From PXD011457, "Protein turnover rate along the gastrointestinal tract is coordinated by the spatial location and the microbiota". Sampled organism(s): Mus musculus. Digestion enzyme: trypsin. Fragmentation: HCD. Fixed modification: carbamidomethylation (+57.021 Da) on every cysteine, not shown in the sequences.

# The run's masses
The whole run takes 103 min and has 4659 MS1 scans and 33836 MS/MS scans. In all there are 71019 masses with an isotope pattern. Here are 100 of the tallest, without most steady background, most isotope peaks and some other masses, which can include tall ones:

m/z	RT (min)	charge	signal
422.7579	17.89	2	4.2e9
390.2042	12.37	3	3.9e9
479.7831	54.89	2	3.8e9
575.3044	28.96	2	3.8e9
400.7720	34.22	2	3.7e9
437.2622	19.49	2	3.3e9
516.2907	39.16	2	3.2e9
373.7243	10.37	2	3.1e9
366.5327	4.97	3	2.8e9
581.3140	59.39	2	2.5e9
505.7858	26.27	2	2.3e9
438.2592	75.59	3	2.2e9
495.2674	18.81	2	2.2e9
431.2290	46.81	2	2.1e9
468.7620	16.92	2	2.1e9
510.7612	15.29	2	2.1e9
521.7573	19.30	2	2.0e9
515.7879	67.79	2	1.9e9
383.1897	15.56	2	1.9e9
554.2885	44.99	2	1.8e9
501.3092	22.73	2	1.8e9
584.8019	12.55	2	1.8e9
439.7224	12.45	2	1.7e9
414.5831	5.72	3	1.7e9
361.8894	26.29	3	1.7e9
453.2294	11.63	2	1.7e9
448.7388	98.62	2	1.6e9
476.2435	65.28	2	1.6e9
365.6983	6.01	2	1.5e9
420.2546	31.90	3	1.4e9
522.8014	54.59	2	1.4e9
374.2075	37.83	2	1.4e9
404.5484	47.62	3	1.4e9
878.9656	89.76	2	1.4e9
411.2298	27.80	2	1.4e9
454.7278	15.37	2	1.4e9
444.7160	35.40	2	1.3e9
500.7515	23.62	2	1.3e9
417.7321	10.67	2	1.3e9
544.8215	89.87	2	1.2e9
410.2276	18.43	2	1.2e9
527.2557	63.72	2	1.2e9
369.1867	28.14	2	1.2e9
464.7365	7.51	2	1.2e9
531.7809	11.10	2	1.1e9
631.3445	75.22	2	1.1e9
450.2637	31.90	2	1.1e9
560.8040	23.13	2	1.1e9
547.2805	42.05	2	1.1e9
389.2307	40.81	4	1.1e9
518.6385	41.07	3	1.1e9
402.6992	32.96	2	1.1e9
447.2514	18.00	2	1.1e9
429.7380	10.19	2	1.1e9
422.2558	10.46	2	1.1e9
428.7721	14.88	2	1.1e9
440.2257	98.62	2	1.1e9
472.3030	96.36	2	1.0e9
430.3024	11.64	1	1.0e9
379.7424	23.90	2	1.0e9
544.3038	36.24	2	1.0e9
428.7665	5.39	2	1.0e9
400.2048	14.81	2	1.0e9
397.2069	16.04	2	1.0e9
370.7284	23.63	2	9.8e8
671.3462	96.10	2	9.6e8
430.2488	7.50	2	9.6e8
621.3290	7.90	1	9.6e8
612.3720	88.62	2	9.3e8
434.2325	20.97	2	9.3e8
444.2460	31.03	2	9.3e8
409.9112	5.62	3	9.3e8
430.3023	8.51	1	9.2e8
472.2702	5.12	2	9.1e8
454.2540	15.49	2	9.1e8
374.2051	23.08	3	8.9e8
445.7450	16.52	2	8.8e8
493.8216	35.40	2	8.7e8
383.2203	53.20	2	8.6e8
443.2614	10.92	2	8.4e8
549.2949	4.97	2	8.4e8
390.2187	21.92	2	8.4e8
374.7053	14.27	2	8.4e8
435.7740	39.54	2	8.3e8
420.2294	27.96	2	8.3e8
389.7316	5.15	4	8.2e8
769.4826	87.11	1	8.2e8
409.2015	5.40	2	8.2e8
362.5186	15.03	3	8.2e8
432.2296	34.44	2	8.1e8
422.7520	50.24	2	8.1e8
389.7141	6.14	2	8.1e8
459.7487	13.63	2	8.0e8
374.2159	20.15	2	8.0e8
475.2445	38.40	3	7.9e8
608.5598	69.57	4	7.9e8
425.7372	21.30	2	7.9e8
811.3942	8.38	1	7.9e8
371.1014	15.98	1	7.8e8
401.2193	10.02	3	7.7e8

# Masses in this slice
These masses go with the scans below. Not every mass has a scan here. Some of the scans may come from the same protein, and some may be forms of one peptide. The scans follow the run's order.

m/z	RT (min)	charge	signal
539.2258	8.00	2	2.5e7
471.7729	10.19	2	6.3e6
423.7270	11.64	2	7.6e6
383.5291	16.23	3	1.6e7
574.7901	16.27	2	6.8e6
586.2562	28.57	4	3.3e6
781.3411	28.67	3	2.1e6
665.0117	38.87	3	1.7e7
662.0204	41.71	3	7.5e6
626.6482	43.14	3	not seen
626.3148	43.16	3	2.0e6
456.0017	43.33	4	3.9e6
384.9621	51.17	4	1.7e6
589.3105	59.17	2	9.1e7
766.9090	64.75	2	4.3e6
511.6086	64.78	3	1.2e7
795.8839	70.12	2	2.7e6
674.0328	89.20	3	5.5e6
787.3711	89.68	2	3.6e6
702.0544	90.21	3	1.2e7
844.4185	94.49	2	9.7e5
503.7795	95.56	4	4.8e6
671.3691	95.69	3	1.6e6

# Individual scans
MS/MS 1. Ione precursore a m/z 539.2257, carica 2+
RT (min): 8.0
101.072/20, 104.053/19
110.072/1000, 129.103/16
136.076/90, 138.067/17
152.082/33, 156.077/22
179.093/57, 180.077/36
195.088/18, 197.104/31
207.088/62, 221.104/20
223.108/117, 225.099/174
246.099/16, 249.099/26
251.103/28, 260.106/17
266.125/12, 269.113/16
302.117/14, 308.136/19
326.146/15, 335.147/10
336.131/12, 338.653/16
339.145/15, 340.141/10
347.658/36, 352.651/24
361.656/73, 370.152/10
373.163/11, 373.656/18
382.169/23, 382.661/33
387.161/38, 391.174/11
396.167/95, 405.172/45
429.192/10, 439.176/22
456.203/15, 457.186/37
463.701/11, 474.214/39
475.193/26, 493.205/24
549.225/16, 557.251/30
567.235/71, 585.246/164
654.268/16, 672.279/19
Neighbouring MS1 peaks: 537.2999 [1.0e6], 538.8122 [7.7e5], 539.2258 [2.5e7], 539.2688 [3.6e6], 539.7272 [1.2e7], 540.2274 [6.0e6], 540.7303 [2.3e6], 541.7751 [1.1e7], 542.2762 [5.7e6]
Explained peaks: H immonium = 110.07 | b2+ = 225.10 | b5+ = 585.25 | b7-H2O++ = 396.17 | Y immonium = 136.08 | b6++ = 361.66 | b5-H2O+ = 567.24 | b2-H2O+ = 207.09 | b7++ = 405.17 | b4+ = 457.19 | a2+ = 197.10 | a5+ = 557.25 | y2-H2O+ = 251.10 | y4-H2O+ = 475.19 | b6-H2O++ = 352.65 | y4+ = 493.21 | b4-H2O+ = 439.18 | Q immonium = 101.07 | M immonium = 104.05 | b3-H2O+ = 308.14 | MQ internal = 260.11 | y2+ = 269.11 | b3+ = 326.15 | QH internal = 266.13 | a4+ = 429.19
Call: HSTMQHSYS
Confidence: firm
Protein: Desmoglein-2 (Dsg2, O55111)

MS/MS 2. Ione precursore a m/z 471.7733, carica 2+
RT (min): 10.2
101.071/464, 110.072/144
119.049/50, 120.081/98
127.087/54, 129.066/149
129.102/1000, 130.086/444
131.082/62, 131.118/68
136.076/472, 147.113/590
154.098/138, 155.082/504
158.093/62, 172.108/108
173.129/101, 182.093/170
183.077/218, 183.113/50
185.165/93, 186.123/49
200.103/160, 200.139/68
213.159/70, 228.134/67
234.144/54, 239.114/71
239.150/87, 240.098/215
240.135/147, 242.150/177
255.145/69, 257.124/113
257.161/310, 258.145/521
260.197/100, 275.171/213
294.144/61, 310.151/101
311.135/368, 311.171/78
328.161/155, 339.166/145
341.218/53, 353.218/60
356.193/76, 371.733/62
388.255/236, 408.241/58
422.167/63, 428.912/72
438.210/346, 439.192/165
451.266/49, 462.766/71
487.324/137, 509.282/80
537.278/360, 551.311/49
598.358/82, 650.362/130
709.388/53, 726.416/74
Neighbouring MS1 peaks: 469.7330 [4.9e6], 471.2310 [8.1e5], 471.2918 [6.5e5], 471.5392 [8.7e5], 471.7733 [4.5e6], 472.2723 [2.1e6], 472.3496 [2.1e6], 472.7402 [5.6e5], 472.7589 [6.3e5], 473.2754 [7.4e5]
Explained peaks: y1-H2O+ = 129.10 | y1+ = 147.11 | y2-NH3+ = 258.15 | a1+ = 101.07 | y1-NH3+ = 130.09 | b3-NH3+ = 311.14 | b5-H2O+ = 537.28 | b4-H2O+ = 438.21 | y2-H2O+ = 257.16 | y3+ = 388.26 | b2-NH3+ = 183.08 | y2+ = 275.17 | IQ internal = 242.15 | b2-H2O+ = 182.09 | b4-NH3+ = 439.19 | b2+ = 200.10 | b3+ = 328.16 | y4+ = 487.32 | b6-H2O+ = 650.36 | QQ internal = 257.12 | a2+ = 172.11 | b3-H2O+ = 310.15 | VI-CO internal = 185.17 | y5-NH3+ = 598.36 | QQV internal = 356.19 | y6-NH3+ = 726.42 | precursor-H2O++ = 462.77 | VI internal = 213.16 | QV-CO internal = 200.14 | QV internal = 228.13 | QVI internal = 341.22
Call: QAQQVIQK
Confidence: firm
Protein: Regulatory-associated protein of mTOR (Rptor, Q8K4Q0)

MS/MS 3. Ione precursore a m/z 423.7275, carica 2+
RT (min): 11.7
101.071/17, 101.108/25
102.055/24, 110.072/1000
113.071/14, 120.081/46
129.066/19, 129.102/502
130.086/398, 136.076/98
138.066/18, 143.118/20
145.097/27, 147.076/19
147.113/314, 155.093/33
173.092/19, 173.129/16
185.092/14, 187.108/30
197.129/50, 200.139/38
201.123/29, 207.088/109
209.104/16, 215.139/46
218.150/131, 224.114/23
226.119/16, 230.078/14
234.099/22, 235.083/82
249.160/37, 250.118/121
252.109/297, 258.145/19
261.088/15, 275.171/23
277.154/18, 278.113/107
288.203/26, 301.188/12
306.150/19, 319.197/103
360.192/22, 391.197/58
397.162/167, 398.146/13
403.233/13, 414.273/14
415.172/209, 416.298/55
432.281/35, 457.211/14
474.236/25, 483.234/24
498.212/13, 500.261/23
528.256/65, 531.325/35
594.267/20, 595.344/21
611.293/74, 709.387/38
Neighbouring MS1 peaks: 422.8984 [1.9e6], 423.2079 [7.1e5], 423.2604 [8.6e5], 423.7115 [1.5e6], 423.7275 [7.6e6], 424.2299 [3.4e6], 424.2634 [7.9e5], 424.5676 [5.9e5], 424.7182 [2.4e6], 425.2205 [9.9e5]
Explained peaks: H immonium = 110.07 | y1-H2O+ = 129.10 | y1-NH3+ = 130.09 | y1+ = 147.11 | b2+ = 252.11 | b3+ = 415.17 | b3-H2O+ = 397.16 | y2+ = 218.15 | NY-CO internal = 250.12 | NY internal = 278.11 | y3+ = 319.20 | Y immonium = 136.08 | b2-NH3+ = 235.08 | b5-H2O+ = 611.29 | b4+ = 528.26 | NYL internal = 391.20 | LT-H2O internal = 197.13 | LT internal = 215.14 | y6+ = 709.39 | y2-H2O+ = 200.14 | YL-CO internal = 249.16 | y4+ = 432.28 | y2-NH3+ = 201.12 | TA-CO internal = 145.10 | K immonium = 101.11 | a4+ = 500.26 | a2+ = 224.11 | b2-H2O+ = 234.10 | y5+ = 595.34 | b5-H2O++ = 306.15 | TA internal = 173.09 | YL internal = 277.15 | y4-H2O+ = 414.27 | b3-NH3+ = 398.15 | y3-H2O+ = 301.19
Call: HNYLTAK
Confidence: firm
Protein: ATPase family, AAA domain containing 2B (Atad2b, E9Q166)

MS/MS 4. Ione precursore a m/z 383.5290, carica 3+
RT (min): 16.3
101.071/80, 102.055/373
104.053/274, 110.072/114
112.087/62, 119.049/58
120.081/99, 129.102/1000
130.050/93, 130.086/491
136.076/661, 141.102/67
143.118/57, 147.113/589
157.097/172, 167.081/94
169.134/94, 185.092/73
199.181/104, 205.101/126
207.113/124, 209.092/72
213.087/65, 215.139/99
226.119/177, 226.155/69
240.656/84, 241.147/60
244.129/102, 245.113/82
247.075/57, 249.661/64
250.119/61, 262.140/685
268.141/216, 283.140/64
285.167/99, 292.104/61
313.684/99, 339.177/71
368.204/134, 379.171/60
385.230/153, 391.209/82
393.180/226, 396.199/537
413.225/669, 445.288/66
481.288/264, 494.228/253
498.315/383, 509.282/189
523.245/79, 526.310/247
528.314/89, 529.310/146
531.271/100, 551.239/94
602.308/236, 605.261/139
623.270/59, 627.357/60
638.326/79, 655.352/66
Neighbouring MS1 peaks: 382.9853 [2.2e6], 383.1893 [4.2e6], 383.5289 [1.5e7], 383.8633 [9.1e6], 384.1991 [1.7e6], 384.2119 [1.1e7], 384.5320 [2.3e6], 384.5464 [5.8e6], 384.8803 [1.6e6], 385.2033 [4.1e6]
Explained peaks: y1-H2O+ = 129.10 | y2+ = 262.14 | b4+ = 413.23 | y1+ = 147.11 | b4-NH3+ = 396.20 | y1-NH3+ = 130.09 | a5+ = 498.32 | E immonium = 102.06 | M immonium = 104.05 | y4+ = 494.23 | b5+ = 526.31 | y3+ = 393.18 | b2-NH3+ = 268.14 | b5-NH3+ = 509.28 | a4+ = 385.23 | y5-H2O+ = 605.26 | y2-H2O+ = 244.13 | b2+ = 285.17 | y2-NH3+ = 245.11 | a1+ = 101.07 | b6-NH3+ = 638.33 | b3-NH3+ = 339.18 | b6+ = 655.35 | R-NH3 immonium = 112.09 | a6+ = 627.36 | y5+ = 623.27 | MD internal = 247.08
Call: QRAGLETMDK
Confidence: firm
Protein: Fatty-acid amide hydrolase 1 (Faah, O08914)

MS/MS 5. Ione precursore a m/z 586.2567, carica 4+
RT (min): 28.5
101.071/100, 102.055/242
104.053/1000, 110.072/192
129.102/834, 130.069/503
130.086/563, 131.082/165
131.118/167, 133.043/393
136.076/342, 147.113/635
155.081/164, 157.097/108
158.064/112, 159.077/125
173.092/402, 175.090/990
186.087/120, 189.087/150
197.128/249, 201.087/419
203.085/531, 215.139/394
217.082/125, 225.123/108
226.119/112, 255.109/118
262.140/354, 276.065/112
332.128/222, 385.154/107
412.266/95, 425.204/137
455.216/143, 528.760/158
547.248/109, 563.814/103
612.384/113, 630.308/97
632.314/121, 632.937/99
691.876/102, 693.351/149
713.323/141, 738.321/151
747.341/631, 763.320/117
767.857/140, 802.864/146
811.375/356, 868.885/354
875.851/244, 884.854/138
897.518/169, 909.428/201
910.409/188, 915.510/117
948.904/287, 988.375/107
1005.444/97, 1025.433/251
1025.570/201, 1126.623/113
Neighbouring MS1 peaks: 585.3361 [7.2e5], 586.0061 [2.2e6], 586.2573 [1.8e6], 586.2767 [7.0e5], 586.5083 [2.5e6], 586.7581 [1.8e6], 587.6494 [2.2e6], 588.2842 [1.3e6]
Explained peaks: M immonium = 104.05 | y3++ = 175.09 | y1-H2O+ = 129.10 | y1+ = 147.11 | y1-NH3+ = 130.09 | b2+ = 203.09 | C(cam) immonium = 133.04 | y14++ = 811.38 | y15++ = 868.89 | y2+ = 262.14 | y16++ = 948.90 | E immonium = 102.06 | b3+ = 332.13 | y8+ = 909.43 | y6+ = 693.35 | y14-NH3++ = 802.86 | y8++ = 455.22 | PREQDS internal = 713.32 | y13++ = 767.86 | Q immonium = 101.07 | y16+++ = 632.94 | y17++ = 1005.44
Call: MAELCDSPREQDSESRTSDK as its M+1 isotope
Confidence: firm
Protein: Caspase-8 (Casp8, O89110)

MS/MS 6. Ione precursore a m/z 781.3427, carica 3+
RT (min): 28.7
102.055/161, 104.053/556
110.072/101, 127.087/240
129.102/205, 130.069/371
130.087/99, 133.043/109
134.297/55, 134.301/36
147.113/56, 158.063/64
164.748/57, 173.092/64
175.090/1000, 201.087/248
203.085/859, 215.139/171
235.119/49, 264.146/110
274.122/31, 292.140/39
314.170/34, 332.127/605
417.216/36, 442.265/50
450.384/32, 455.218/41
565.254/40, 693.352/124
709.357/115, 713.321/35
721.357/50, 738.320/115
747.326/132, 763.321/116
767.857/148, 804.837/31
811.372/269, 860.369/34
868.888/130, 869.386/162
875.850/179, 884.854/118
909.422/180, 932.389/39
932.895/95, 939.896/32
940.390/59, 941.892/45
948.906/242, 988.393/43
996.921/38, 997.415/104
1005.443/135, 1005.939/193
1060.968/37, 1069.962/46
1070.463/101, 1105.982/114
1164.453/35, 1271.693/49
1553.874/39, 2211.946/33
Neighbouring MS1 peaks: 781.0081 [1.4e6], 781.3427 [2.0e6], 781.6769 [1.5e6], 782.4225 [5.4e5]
Explained peaks: y3++ = 175.09 | b2+ = 203.09 | b3+ = 332.13 | M immonium = 104.05 | y14++ = 811.37 | AE internal = 201.09 | y16++ = 948.91 | y1-H2O+ = 129.10 | y17++ isotope = 1005.94 | y8+ = 909.42 | y15++ isotope = 869.39 | E immonium = 102.06 | y13++ = 767.86 | y17++ = 1005.44 | y15++ = 868.89 | y6+ = 693.35 | C(cam) immonium = 133.04 | b17++ isotope = 997.42 | y18++ isotope = 1070.46 | y1-NH3+ = 130.09 | AE-CO internal = 173.09 | y16-NH3++ = 940.39 | y1+ = 147.11 | y18++ = 1069.96 | y8++ = 455.22 | b17++ = 996.92 | y18-H2O++ = 1060.97 | PREQDS internal = 713.32 | y15-NH3++ = 860.37 | AEL internal = 314.17 | y16-H2O++ = 939.90 | LC internal = 274.12
Call: MAELCDSPREQDSESRTSDK as its M+1 isotope
Confidence: firm
Protein: Caspase-8 (Casp8, O89110)

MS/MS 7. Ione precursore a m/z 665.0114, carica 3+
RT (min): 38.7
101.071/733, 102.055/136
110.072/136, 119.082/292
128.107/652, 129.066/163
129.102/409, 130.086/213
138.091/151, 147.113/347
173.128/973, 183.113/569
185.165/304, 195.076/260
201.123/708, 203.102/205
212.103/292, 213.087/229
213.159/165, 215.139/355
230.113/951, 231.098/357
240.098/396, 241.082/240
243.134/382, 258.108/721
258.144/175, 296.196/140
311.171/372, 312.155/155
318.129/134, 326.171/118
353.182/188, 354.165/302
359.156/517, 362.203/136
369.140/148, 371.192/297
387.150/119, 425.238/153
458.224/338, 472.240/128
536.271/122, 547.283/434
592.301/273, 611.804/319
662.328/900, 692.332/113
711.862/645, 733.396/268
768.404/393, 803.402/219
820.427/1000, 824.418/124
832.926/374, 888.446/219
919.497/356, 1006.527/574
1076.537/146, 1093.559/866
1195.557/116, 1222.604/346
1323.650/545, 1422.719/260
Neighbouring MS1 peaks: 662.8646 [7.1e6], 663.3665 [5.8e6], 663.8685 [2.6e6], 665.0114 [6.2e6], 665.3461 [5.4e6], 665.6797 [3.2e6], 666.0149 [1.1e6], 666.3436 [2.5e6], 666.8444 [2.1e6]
Explained peaks: y7+ = 820.43 | a2+ = 173.13 | TQ internal = 230.11 | y12++ = 662.33 | y10+ = 1093.56 | Q immonium = 101.07 | QE internal = 258.11 | b2+ = 201.12 | y13++ = 711.86 | y9+ = 1006.53 | b2-H2O+ = 183.11 | y12+ = 1323.65 | TQE internal = 359.16 | y10++ = 547.28 | y1-H2O+ = 129.10 | QE-H2O internal = 240.10 | y14++ = 768.40 | EI internal = 243.13 | y15++ = 832.93 | b3-H2O+ = 311.17 | TE internal = 231.10 | y8+ = 919.50 | EI-CO internal = 215.14 | y1+ = 147.11 | y11+ = 1222.60 | b4+ = 458.22 | y11++ = 611.80 | IV-CO internal = 185.17 | QEI internal = 371.19 | TQ-H2O internal = 212.10 | y6+ = 733.40 | y13+ = 1422.72 | TE-H2O internal = 213.09 | y7-NH3+ = 803.40 | y16-NH3++ = 888.45 | y1-NH3+ = 130.09 | TE-CO internal = 203.10 | QEI-H2O internal = 353.18 | y2-NH3+ = 258.14 | IV internal = 213.16 | b3-NH3+ = 312.16 | y2++ = 138.09 | y10-NH3+ = 1076.54 | E immonium = 102.06 | y3+ = 362.20 | TES internal = 318.13 | TQEI internal = 472.24 | y15-NH3++ = 824.42
Call: VTQEIVTESSVSSRQSQK
Confidence: firm
Protein: Desmoglein-2 (Dsg2, O55111)

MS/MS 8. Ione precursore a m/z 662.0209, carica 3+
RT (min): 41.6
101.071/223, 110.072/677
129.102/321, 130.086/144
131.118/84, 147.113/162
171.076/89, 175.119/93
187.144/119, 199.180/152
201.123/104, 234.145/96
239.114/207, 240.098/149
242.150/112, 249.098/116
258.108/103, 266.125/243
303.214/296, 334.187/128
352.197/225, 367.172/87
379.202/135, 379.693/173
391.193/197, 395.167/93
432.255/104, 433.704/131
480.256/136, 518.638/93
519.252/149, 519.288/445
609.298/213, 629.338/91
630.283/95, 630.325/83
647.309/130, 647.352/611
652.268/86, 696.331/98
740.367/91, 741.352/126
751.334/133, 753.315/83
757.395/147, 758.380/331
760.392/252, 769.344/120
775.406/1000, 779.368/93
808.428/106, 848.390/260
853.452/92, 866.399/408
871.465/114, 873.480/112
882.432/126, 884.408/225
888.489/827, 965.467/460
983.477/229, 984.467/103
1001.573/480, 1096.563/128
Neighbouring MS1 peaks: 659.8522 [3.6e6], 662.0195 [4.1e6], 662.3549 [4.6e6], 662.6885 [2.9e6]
Explained peaks: y6+ = 775.41 | y7+ = 888.49 | H immonium = 110.07 | y5+ = 647.35 | y8+ = 1001.57 | b9-H2O+ = 965.47 | y4+ = 519.29 | b8-H2O+ = 866.40 | y6-NH3+ = 758.38 | y1-H2O+ = 129.10 | y2+ = 303.21 | HQ internal = 266.13 | b9+ = 983.48 | b8+ = 884.41 | b3+ = 352.20 | Q immonium = 101.07 | b5+ = 609.30 | TH internal = 239.11 | y6-NH3++ = 379.69 | y1+ = 147.11 | QE-H2O internal = 240.10 | y6-H2O+ = 757.40 | y1-NH3+ = 130.09 | b4+ = 480.26 | y6-H2O++ = 379.20 | b8-H2O++ = 433.70 | b3-H2O+ = 334.19 | b10+ = 1096.56 | a2+ = 187.14 | y7-NH3+ = 871.47 | LQ internal = 242.15 | y3+ = 432.26 | QE internal = 258.11 | b6+ = 696.33 | b7-H2O+ = 779.37 | HQE internal = 395.17 | y5-H2O+ = 629.34 | THQ internal = 367.17 | y5-NH3+ = 630.33
Call: ITHQESTSVLLQQSERK
Confidence: firm
Protein: Desmoglein-2 (Dsg2, O55111)

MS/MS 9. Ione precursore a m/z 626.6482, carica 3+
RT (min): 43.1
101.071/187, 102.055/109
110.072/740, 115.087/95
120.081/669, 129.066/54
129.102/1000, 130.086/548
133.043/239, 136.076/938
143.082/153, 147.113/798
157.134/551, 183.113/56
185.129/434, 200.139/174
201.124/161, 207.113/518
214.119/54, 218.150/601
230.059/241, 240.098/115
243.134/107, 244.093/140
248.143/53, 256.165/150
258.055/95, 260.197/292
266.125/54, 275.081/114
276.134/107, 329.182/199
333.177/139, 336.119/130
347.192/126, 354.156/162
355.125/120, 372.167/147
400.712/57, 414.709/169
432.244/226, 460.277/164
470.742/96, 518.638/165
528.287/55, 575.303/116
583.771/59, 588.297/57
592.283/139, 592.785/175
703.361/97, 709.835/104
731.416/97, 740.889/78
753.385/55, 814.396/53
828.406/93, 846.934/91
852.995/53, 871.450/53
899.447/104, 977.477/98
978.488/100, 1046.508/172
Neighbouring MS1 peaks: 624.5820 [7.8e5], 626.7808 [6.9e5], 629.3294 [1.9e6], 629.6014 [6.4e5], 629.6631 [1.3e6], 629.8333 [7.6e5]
Explained peaks: y1-H2O+ = 129.10 | Y immonium = 136.08 | y1+ = 147.11 | H immonium = 110.07 | F immonium = 120.08 | y2+ = 218.15 | y1-NH3+ = 130.09 | a2+ = 207.11 | y3-H2O+ = 329.18 | Q immonium = 101.07 | y2-H2O+ = 200.14 | b9+ = 1046.51 | b7++ = 414.71 | y4+ = 460.28 | b3-H2O+ = 354.16 | y2-NH3+ = 201.12 | AA internal = 143.08 | b3+ = 372.17 | QD internal = 244.09 | y3+ = 347.19 | y5+ = 575.30 | E immonium = 102.06 | FQ internal = 276.13 | LE internal = 243.13 | b8+ = 899.45 | y8+ = 978.49 | y6+ = 703.36 | AA-CO internal = 115.09 | b7+ = 828.41 | y13++ = 753.39 | HQ internal = 266.13 | a8+ = 871.45 | y7-NH3+ = 814.40
Call: AYHQRTAAFQQDLEAK as its M+1 isotope
Confidence: firm
Protein: Coiled-coil domain-containing protein 127 (Ccdc127, Q3TC33)

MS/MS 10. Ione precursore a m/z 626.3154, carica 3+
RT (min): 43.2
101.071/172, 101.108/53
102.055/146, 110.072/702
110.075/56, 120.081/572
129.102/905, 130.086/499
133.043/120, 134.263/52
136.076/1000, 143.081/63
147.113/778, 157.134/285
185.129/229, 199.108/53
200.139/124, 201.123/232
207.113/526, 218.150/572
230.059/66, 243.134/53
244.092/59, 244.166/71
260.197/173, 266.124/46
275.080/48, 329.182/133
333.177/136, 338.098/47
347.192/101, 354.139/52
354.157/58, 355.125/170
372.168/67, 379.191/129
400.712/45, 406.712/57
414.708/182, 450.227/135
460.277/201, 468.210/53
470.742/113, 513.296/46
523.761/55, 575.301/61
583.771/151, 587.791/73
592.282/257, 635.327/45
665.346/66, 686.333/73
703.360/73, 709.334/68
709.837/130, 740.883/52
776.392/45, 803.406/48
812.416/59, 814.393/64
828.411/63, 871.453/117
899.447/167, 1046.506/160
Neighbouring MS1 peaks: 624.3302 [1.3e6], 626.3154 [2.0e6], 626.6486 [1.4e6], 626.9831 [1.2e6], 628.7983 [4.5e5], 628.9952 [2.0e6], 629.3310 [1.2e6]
Explained peaks: Y immonium = 136.08 | y1-H2O+ = 129.10 | y1+ = 147.11 | H immonium = 110.07 | y2+ = 218.15 | F immonium = 120.08 | a2+ = 207.11 | y1-NH3+ = 130.09 | y2-NH3+ = 201.12 | y4+ = 460.28 | b7++ = 414.71 | Q immonium = 101.07 | b8+ = 899.45 | b9+ = 1046.51 | E immonium = 102.06 | b8++ = 450.23 | y3-H2O+ = 329.18 | b6++ = 379.19 | y2-H2O+ = 200.14 | a8+ = 871.45 | y3+ = 347.19 | b10++ = 587.79 | y6+ = 703.36 | y6-NH3+ = 686.33 | b12++ = 709.33 | b3+ = 372.17 | y7-NH3+ = 814.39 | b7+ = 828.41 | AA internal = 143.08 | y5+ = 575.30 | QD internal = 244.09 | b3-H2O+ = 354.16 | b9++ = 523.76 | LE internal = 243.13 | K immonium = 101.11 | HQ internal = 266.12
Call: AYHQRTAAFQQDLEAK
Confidence: firm
Protein: Coiled-coil domain-containing protein 127 (Ccdc127, Q3TC33)

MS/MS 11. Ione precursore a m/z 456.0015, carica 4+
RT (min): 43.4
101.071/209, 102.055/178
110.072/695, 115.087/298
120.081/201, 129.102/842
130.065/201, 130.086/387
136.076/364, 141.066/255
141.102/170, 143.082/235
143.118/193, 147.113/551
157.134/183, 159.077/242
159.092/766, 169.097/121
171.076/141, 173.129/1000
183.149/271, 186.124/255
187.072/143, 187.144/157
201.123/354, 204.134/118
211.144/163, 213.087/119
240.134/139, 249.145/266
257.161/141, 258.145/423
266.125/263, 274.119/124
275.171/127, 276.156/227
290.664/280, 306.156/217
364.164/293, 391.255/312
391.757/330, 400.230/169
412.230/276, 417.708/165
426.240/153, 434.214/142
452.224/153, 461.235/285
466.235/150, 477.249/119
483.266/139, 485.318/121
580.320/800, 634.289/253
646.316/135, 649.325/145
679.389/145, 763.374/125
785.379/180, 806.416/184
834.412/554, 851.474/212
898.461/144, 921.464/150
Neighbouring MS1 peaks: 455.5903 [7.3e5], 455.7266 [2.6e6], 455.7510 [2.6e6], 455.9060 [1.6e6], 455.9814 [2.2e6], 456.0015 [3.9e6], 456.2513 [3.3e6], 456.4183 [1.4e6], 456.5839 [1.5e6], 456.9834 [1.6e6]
Explained peaks: a2+ = 173.13 | y1-H2O+ = 129.10 | y5+ = 580.32 | H immonium = 110.07 | b7+ = 834.41 | y1+ = 147.11 | y2-NH3+ = 258.15 | y1-NH3+ = 130.09 | Y immonium = 136.08 | b2+ = 201.12 | y5++ = 290.66 | y3+ = 412.23 | PI-CO internal = 183.15 | HQ internal = 266.13 | PAH internal = 306.16 | Q immonium = 101.07 | a7+ = 806.42 | AP-CO internal = 141.10 | b7++ = 417.71 | PI internal = 211.14 | b8++ = 466.24 | y6+ = 679.39 | PAHQ internal = 434.21 | y2-H2O+ = 257.16 | y4+ = 483.27 | y2+ = 275.17 | b6+ = 763.37 | AP internal = 169.10
Call: TVDRYQAPPIVPAHQK as its M+1 isotope
Confidence: firm
Protein: ATPase family, AAA domain containing 2B (Atad2b, E9Q166)

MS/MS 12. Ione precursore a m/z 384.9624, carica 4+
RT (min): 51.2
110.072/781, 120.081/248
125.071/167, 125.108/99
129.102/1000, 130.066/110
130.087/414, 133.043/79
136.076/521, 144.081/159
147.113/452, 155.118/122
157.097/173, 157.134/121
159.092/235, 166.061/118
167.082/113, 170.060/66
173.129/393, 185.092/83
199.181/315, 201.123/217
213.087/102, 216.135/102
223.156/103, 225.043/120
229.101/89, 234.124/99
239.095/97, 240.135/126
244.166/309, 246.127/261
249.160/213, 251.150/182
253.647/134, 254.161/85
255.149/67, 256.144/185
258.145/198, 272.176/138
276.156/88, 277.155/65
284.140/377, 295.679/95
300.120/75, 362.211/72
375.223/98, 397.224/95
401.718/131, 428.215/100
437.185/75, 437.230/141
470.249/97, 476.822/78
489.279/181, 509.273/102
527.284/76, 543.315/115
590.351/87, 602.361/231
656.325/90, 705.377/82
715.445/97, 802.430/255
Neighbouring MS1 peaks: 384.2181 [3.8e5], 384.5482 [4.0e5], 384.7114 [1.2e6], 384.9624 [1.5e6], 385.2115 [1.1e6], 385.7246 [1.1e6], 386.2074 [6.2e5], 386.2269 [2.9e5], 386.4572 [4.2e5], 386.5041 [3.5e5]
Explained peaks: y1-H2O+ = 129.10 | H immonium = 110.07 | y1+ = 147.11 | y1-NH3+ = 130.09 | a2+ = 173.13 | y7+ = 802.43 | W immonium = 159.09 | b2+ = 201.12 | y2-H2O+ = 258.15 | WIH internal = 437.23 | y7++ = 401.72 | y2-NH3++ = 130.07 | PDSK internal = 428.22 | y3+ = 375.22 | y8++ = 470.25 | y5++ = 295.68 | PWI internal = 397.22 | PDSKVE internal = 656.33 | y2+ = 276.16 | y5+ = 590.35 | y6+ = 705.38 | PDSKV internal = 527.28 | PDS internal = 300.12
Call: LSPWIHPDSKVEK as its M+1 isotope
Confidence: firm
Protein: Protein arginine N-methyltransferase 5 (Prmt5, Q8CIG8)

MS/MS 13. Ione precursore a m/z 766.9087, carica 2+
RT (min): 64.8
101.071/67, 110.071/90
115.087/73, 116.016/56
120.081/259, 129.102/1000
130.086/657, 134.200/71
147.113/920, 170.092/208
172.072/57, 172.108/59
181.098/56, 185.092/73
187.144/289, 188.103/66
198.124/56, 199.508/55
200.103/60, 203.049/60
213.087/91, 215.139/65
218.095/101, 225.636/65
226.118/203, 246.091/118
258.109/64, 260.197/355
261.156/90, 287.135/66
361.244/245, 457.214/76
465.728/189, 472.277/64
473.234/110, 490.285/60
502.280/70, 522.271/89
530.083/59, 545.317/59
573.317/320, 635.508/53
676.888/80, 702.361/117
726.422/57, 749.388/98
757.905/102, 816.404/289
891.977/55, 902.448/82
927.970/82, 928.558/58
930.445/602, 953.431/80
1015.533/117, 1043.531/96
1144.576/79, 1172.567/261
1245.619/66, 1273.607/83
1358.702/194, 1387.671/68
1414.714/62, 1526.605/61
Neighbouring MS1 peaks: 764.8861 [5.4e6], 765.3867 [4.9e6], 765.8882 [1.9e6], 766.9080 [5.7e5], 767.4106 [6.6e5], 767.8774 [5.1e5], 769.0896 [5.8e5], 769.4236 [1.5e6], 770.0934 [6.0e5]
Explained peaks: y1-H2O+ = 129.10 | y1+ = 147.11 | y1-NH3+ = 130.09 | b8+ = 930.45 | y2+ = 260.20 | b5+ = 573.32 | b7+ = 816.40 | TL-CO internal = 187.14 | b10+ = 1172.57 | y3+ = 361.24 | y12-H2O+ = 1358.70 | b8++ = 465.73 | a9+ = 1015.53 | b6+ = 702.36 | precursor-H2O++ = 757.91 | b9+ = 1043.53 | b9++ = 522.27 | b11+ = 1273.61 | a8+ = 902.45 | a10+ = 1144.58 | b8-NH3++ = 457.21 | b4+ = 502.28 | a11+ = 1245.62 | TL internal = 215.14 | y4-H2O+ = 472.28 | y4+ = 490.29
Call: RTMLAENNLETLK
Confidence: firm
Protein: Caspase-8 (Casp8, O89110)

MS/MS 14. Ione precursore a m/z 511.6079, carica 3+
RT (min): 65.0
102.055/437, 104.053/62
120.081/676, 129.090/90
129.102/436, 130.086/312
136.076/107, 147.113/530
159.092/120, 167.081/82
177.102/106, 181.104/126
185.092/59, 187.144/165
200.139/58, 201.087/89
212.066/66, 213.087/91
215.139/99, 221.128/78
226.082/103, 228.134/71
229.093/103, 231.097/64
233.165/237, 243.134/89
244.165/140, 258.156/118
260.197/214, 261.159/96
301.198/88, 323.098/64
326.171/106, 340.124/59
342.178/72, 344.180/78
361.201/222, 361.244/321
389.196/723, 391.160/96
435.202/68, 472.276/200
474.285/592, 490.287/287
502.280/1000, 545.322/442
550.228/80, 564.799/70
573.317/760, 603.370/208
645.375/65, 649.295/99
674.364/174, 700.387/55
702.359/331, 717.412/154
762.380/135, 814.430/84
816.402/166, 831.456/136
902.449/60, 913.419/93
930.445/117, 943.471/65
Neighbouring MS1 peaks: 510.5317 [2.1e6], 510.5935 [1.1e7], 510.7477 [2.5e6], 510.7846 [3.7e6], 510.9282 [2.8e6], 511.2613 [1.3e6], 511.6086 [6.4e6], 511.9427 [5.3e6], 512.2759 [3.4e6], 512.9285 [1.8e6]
The same neutral mass as scan 13, at another charge and at about the same time. Shared peaks include scan 13's b5+, b6+, b7+, b8+, y1+, y2+, y3+ and y4+.
Explained peaks: b4+ = 502.28 | b5+ = 573.32 | b3+ = 389.20 | a4+ = 474.29 | y1+ = 147.11 | a5+ = 545.32 | E immonium = 102.06 | y1-H2O+ = 129.10 | b6+ = 702.36 | y3+ = 361.24 | y1-NH3+ = 130.09 | y4+ = 490.29 | a3+ = 361.20 | y2+ = 260.20 | y5+ = 603.37 | y4-H2O+ = 472.28 | a6+ = 674.36 | b7+ = 816.40 | TL-CO internal = 187.14 | y6+ = 717.41 | y7+ = 831.46 | b2+ = 258.16 | b8+ = 930.45 | LET-H2O internal = 326.17 | NN internal = 229.09 | TL internal = 215.14 | b8-NH3+ = 913.42 | ET-H2O internal = 213.09 | b4-NH3++ = 243.13 | AE internal = 201.09 | y7-NH3+ = 814.43 | LET internal = 344.18 | NNL internal = 342.18 | NL internal = 228.13 | y8-NH3+ = 943.47 | ET internal = 231.10 | M immonium = 104.05 | a8+ = 902.45 | NL-CO internal = 200.14 | y6-NH3+ = 700.39
Call: RTMLAENNLETLK
Confidence: firm
Protein: Caspase-8 (Casp8, O89110)

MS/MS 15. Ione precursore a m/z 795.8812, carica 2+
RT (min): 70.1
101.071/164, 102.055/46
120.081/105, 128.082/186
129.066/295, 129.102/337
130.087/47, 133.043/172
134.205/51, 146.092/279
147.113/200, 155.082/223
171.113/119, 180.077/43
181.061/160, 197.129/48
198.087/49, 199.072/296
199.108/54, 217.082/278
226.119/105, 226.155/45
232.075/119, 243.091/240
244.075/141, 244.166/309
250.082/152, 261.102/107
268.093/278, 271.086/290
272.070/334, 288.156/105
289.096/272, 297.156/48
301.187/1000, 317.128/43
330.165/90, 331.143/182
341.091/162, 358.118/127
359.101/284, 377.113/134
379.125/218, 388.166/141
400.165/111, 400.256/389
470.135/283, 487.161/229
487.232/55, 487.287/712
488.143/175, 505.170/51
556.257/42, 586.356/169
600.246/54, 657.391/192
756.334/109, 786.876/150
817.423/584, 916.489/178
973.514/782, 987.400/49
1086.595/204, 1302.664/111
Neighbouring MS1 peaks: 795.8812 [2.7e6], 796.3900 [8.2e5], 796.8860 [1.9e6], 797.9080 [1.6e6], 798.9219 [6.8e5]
Explained peaks: y3+ = 301.19 | y10+ = 973.51 | y5+ = 487.29 | y8+ = 817.42 | y4+ = 400.26 | y1-H2O+ = 129.10 | b2-NH3+ = 272.07 | y2+ = 244.17 | SE-H2O internal = 199.07 | b2-H2O+ = 271.09 | b3-NH3+ = 359.10 | SE internal = 217.08 | b2+ = 289.10 | b4-H2O+ = 487.16 | GP internal = 155.08 | y11+ = 1086.60 | y1+ = 147.11 | y7+ = 657.39 | VCA internal = 331.14 | y9+ = 916.49 | b4-NH3+ = 488.14 | C(cam) immonium = 133.04 | y6+ = 586.36 | a1+ = 101.07 | precursor-H2O++ = 786.88 | GVCA internal = 388.17 | CSE internal = 377.11 | b3-H2O+ = 358.12 | LG internal = 171.11 | CA internal = 232.08 | y13+ = 1302.66 | b7-H2O+ = 756.33 | a2+ = 261.10 | SEL internal = 330.17 | b5-H2O+ = 600.25 | b4+ = 505.17 | b9-H2O+ = 987.40 | y1-NH3+ = 130.09 | E immonium = 102.06 | y2-H2O+ = 226.16 | GVC internal = 317.13
Call: QCSELGVCAVSVGPK
Confidence: firm
Protein: Nuclear factor NF-kappa-B p100 subunit (Nfkb2, Q9WTK5)

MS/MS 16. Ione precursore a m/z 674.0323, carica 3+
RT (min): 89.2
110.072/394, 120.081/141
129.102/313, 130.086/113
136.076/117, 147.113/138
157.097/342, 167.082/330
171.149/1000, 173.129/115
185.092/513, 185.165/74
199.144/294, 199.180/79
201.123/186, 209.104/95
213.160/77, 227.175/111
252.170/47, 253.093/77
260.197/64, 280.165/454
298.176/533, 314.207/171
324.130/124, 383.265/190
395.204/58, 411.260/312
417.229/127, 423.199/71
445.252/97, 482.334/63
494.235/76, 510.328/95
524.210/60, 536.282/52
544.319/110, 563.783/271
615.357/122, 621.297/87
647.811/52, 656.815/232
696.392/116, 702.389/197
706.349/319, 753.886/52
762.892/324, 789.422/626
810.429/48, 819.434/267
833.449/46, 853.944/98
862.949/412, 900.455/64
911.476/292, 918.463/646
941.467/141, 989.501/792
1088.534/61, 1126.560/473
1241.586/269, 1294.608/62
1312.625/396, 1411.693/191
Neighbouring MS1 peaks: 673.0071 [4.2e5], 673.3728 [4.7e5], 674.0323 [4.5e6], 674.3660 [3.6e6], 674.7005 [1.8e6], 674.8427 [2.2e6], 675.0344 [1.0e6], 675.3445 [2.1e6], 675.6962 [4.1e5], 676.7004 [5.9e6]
Explained peaks: a2+ = 171.15 | y11+ = 989.50 | y10+ = 918.46 | y9+ = 789.42 | PSL internal = 298.18 | PS internal = 185.09 | y12+ = 1126.56 | PSL-H2O internal = 280.17 | y18++ = 862.95 | y14+ = 1312.63 | H immonium = 110.07 | y2-H2O+ = 157.10 | PS-H2O internal = 167.08 | y16++ = 762.89 | y15++ = 706.35 | PSLL internal = 411.26 | b2+ = 199.14 | y19++ = 911.48 | y12++ = 563.78 | y13+ = 1241.59 | y17++ = 819.43 | y14++ = 656.82 | y8+ = 702.39 | y15+ = 1411.69 | SL internal = 201.12 | SLL internal = 314.21 | ADH internal = 324.13 | y7+ = 615.36 | SL-CO internal = 173.13 | LL internal = 227.18 | y6+ = 544.32 | y18-H2O++ = 853.94 | y5+ = 445.25 | HA internal = 209.10 | PSLLV internal = 510.33 | y13++ = 621.30 | LL-CO internal = 199.18 | DH internal = 253.09 | LV internal = 213.16 | LV-CO internal = 185.17 | VADH internal = 423.20 | y10-H2O+ = 900.46 | y14-H2O+ = 1294.61 | y16-H2O++ = 753.89 | y14-H2O++ = 647.81 | y17-H2O++ = 810.43
Call: VVPSLLVADHAESSAVRGGVG
Confidence: firm
Protein: Desmoglein-2 (Dsg2, O55111)

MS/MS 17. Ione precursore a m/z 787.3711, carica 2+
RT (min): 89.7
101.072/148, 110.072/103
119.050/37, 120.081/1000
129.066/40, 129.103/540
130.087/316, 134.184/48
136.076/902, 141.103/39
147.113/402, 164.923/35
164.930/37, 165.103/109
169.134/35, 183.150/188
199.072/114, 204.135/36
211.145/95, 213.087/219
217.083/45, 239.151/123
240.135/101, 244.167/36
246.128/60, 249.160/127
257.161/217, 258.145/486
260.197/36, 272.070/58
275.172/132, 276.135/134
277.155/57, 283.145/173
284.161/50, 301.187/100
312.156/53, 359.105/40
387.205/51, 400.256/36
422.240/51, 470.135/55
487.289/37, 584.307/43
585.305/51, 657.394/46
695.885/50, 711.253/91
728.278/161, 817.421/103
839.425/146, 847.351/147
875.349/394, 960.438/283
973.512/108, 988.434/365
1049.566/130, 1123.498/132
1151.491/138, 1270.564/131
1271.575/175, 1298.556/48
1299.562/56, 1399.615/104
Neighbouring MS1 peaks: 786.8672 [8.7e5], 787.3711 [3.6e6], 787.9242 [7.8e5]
Relative to scan 15, this peptide measures about 17.02 Da lighter. Shared peaks include scan 15's y1+, y2+, y3+, y4+, y5+, y7+, y8+ and y10+. Moved by the same mass: scan 15's b2+ to 272.07.
Explained peaks: y1-H2O+ = 129.10 | y1+ = 147.11 | y1-NH3+ = 130.09 | Q immonium = 101.07 | y10+ = 973.51 | y8+ = 817.42 | y3+ = 301.19 | b2+ = 272.07 | b4-H2O+ = 470.14 | y3-NH3+ = 284.16 | y7+ = 657.39 | b3+ = 359.11 | y5+ = 487.29 | y2+ = 244.17 | y4+ = 400.26
Call: (pyro)-QCSELGVCAVSVGPK
Confidence: good
Protein: Nuclear factor NF-kappa-B p100 subunit (Nfkb2, Q9WTK5)

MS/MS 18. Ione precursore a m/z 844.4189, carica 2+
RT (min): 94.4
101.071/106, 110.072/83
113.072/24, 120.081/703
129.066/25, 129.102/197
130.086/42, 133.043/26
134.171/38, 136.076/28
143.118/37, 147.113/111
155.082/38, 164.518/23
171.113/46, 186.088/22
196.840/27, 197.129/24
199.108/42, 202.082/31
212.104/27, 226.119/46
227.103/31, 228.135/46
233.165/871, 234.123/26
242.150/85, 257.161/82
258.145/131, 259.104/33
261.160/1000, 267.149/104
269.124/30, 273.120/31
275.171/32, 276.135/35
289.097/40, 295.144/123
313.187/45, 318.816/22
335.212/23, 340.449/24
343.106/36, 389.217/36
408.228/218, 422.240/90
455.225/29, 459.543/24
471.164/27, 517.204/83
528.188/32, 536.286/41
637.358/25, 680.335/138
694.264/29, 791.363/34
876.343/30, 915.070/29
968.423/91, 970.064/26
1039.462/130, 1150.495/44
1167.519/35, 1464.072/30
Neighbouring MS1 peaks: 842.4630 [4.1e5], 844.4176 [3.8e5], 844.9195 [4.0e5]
Explained peaks: b2+ = 261.16 | a2+ = 233.17 | F immonium = 120.08 | b3+ = 408.23 | y1-H2O+ = 129.10 | y6+ = 680.34 | y2-NH3+ = 258.15 | y9+ = 1039.46 | FF internal = 295.14 | y1+ = 147.11 | Q immonium = 101.07 | FF-CO internal = 267.15 | y8+ = 968.42 | y3+ = 422.24 | IQ internal = 242.15 | y2-H2O+ = 257.16 | IQA internal = 313.19 | y10-NH3+ = 1150.50 | y1-NH3+ = 130.09 | y4+ = 536.29 | CQ internal = 289.10 | FIQ internal = 389.22 | y10+ = 1167.52 | FQ internal = 276.14 | y7-NH3+ = 791.36 | GSN internal = 259.10 | y2+ = 275.17 | SN internal = 202.08 | QGS internal = 273.12 | C(cam) immonium = 133.04 | QG internal = 186.09
Call: IFFIQACQGSNFQK
Confidence: firm
Protein: Caspase-8 (Casp8, O89110)

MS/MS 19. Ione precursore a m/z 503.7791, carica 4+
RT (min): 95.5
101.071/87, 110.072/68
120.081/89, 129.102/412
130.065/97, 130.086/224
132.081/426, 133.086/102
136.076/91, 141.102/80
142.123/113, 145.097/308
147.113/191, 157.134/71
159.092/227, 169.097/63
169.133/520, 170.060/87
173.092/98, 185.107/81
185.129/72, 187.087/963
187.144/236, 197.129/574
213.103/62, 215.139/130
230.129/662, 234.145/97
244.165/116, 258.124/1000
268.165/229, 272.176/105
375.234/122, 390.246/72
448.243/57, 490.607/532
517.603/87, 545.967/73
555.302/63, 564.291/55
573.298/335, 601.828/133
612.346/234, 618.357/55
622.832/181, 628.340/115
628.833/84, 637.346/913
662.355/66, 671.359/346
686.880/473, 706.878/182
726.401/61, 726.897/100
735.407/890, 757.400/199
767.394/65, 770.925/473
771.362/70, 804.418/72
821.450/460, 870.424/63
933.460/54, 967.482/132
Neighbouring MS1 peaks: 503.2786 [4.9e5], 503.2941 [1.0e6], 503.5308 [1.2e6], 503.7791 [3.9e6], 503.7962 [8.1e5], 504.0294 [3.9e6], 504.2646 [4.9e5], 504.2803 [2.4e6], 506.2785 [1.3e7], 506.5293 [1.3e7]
Explained peaks: b2+ = 258.12 | y11++ = 637.35 | y13++ = 735.41 | a2+ = 230.13 | PV internal = 197.13 | y13+++ = 490.61 | PV-CO internal = 169.13 | y14++ = 770.93 | y12++ = 686.88 | y15++ = 821.45 | y1-H2O+ = 129.10 | TA-CO internal = 145.10 | IT-CO internal = 187.14 | APV internal = 268.17 | W immonium = 159.09 | y1-NH3+ = 130.09 | y1+ = 147.11 | y10++ = 601.83 | IT internal = 215.14 | y11-H2O++ = 628.34 | y13-NH3++ = 726.90 | TA internal = 173.09 | y11-NH3++ = 628.83 | AP-CO internal = 141.10 | y7+ = 804.42 | y3+ = 390.25 | AL internal = 185.13 | AL-CO internal = 157.13 | AP internal = 169.10 | y13-H2O++ = 726.40 | y5+ = 618.36 | y8+ = 933.46
Call: AWITAPVALREGEDLSRK
Confidence: firm
Protein: Desmoglein-2 (Dsg2, O55111)

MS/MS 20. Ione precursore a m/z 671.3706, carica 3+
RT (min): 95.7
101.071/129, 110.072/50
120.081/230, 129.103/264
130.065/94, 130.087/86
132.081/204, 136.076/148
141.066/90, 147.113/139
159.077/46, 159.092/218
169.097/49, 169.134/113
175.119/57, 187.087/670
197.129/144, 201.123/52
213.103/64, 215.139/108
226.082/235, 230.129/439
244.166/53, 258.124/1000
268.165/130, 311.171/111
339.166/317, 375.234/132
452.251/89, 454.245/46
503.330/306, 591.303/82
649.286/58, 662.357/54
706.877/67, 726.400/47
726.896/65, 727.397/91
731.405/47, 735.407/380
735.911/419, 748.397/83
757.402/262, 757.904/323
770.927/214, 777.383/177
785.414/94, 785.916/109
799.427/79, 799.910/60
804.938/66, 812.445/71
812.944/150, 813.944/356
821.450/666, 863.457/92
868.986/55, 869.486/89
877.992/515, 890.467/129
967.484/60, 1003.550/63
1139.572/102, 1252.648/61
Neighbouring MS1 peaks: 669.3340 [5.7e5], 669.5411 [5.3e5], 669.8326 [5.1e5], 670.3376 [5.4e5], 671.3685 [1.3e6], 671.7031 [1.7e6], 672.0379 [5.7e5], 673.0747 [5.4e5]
The same neutral mass as scan 19, in a different charge state and at about the same time. Recurring here: that scan's b2+, y1+, y13++, y14++ and y15++.
Explained peaks: b2+ = 258.12 | y15++ = 821.45 | y16++ = 877.99 | a2+ = 230.13 | y13++ isotope = 735.91 | y13++ = 735.41 | y4+ = 503.33 | y1-H2O+ = 129.10 | W immonium = 159.09 | y14++ = 770.93 | y15-NH3++ = 812.94 | PV internal = 197.13 | y1+ = 147.11 | APV internal = 268.17 | PV-CO internal = 169.13 | IT internal = 215.14 | y13-NH3++ isotope = 727.40 | y16-NH3++ = 869.49 | y1-NH3+ = 130.09 | y15-H2O++ = 812.45 | y13-NH3++ = 726.90 | y16-H2O++ = 868.99 | LS internal = 201.12 | AP internal = 169.10 | y13-H2O++ = 726.40 | b4-H2O+ = 454.25
Call: AWITAPVALREGEDLSRK
Confidence: good
Protein: Desmoglein-2 (Dsg2, O55111)

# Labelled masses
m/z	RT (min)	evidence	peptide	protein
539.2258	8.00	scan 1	HSTMQHSYS	Dsg2
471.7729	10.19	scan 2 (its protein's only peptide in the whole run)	QAQQVIQK	Rptor (rests on one peptide)
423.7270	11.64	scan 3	HNYLTAK	Atad2b
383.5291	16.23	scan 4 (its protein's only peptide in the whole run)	QRAGLETMDK	Faah (rests on one peptide)
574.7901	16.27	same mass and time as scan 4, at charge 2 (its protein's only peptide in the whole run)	QRAGLETMDK	Faah (rests on one peptide)
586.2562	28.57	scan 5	MAELCDSPREQDSESRTSDK as its M+1 isotope	Casp8
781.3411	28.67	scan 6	MAELCDSPREQDSESRTSDK as its M+1 isotope	Casp8
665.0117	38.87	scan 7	VTQEIVTESSVSSRQSQK	Dsg2
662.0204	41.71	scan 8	ITHQESTSVLLQQSERK	Dsg2
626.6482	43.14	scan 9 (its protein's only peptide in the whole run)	AYHQRTAAFQQDLEAK as its M+1 isotope	Ccdc127 (rests on one peptide)
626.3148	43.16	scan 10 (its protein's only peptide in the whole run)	AYHQRTAAFQQDLEAK	Ccdc127 (rests on one peptide)
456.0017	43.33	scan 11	TVDRYQAPPIVPAHQK as its M+1 isotope	Atad2b
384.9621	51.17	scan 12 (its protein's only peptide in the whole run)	LSPWIHPDSKVEK as its M+1 isotope	Prmt5 (rests on one peptide)
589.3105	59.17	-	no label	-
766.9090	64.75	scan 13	RTMLAENNLETLK	Casp8
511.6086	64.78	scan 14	RTMLAENNLETLK	Casp8
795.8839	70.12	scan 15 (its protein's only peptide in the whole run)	QCSELGVCAVSVGPK	Nfkb2 (rests on one peptide)
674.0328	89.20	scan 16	VVPSLLVADHAESSAVRGGVG	Dsg2
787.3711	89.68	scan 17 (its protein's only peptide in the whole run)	(pyro)-QCSELGVCAVSVGPK	Nfkb2 (rests on one peptide)
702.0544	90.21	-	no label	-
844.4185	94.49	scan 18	IFFIQACQGSNFQK	Casp8
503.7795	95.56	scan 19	AWITAPVALREGEDLSRK	Dsg2
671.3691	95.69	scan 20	AWITAPVALREGEDLSRK	Dsg2

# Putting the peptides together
- Scans 1, 7, 8, 16, 19 and 20: 5 peptides of Desmoglein-2 (Dsg2, O55111). These scans cover residues 55-72, 551-567, 673-693, 906-923 and 1114-1122 of its 1122 residues.
- Scans 3 and 11: 2 peptides of ATPase family, AAA domain containing 2B (Atad2b, E9Q166). These scans cover residues 290-305 and 1017-1023 of its 1460 residues.
- Scans 5, 6, 13, 14 and 18: 3 peptides of Caspase-8 (Casp8, O89110). These scans cover residues 149-161, 207-226 and 356-369 of its 480 residues.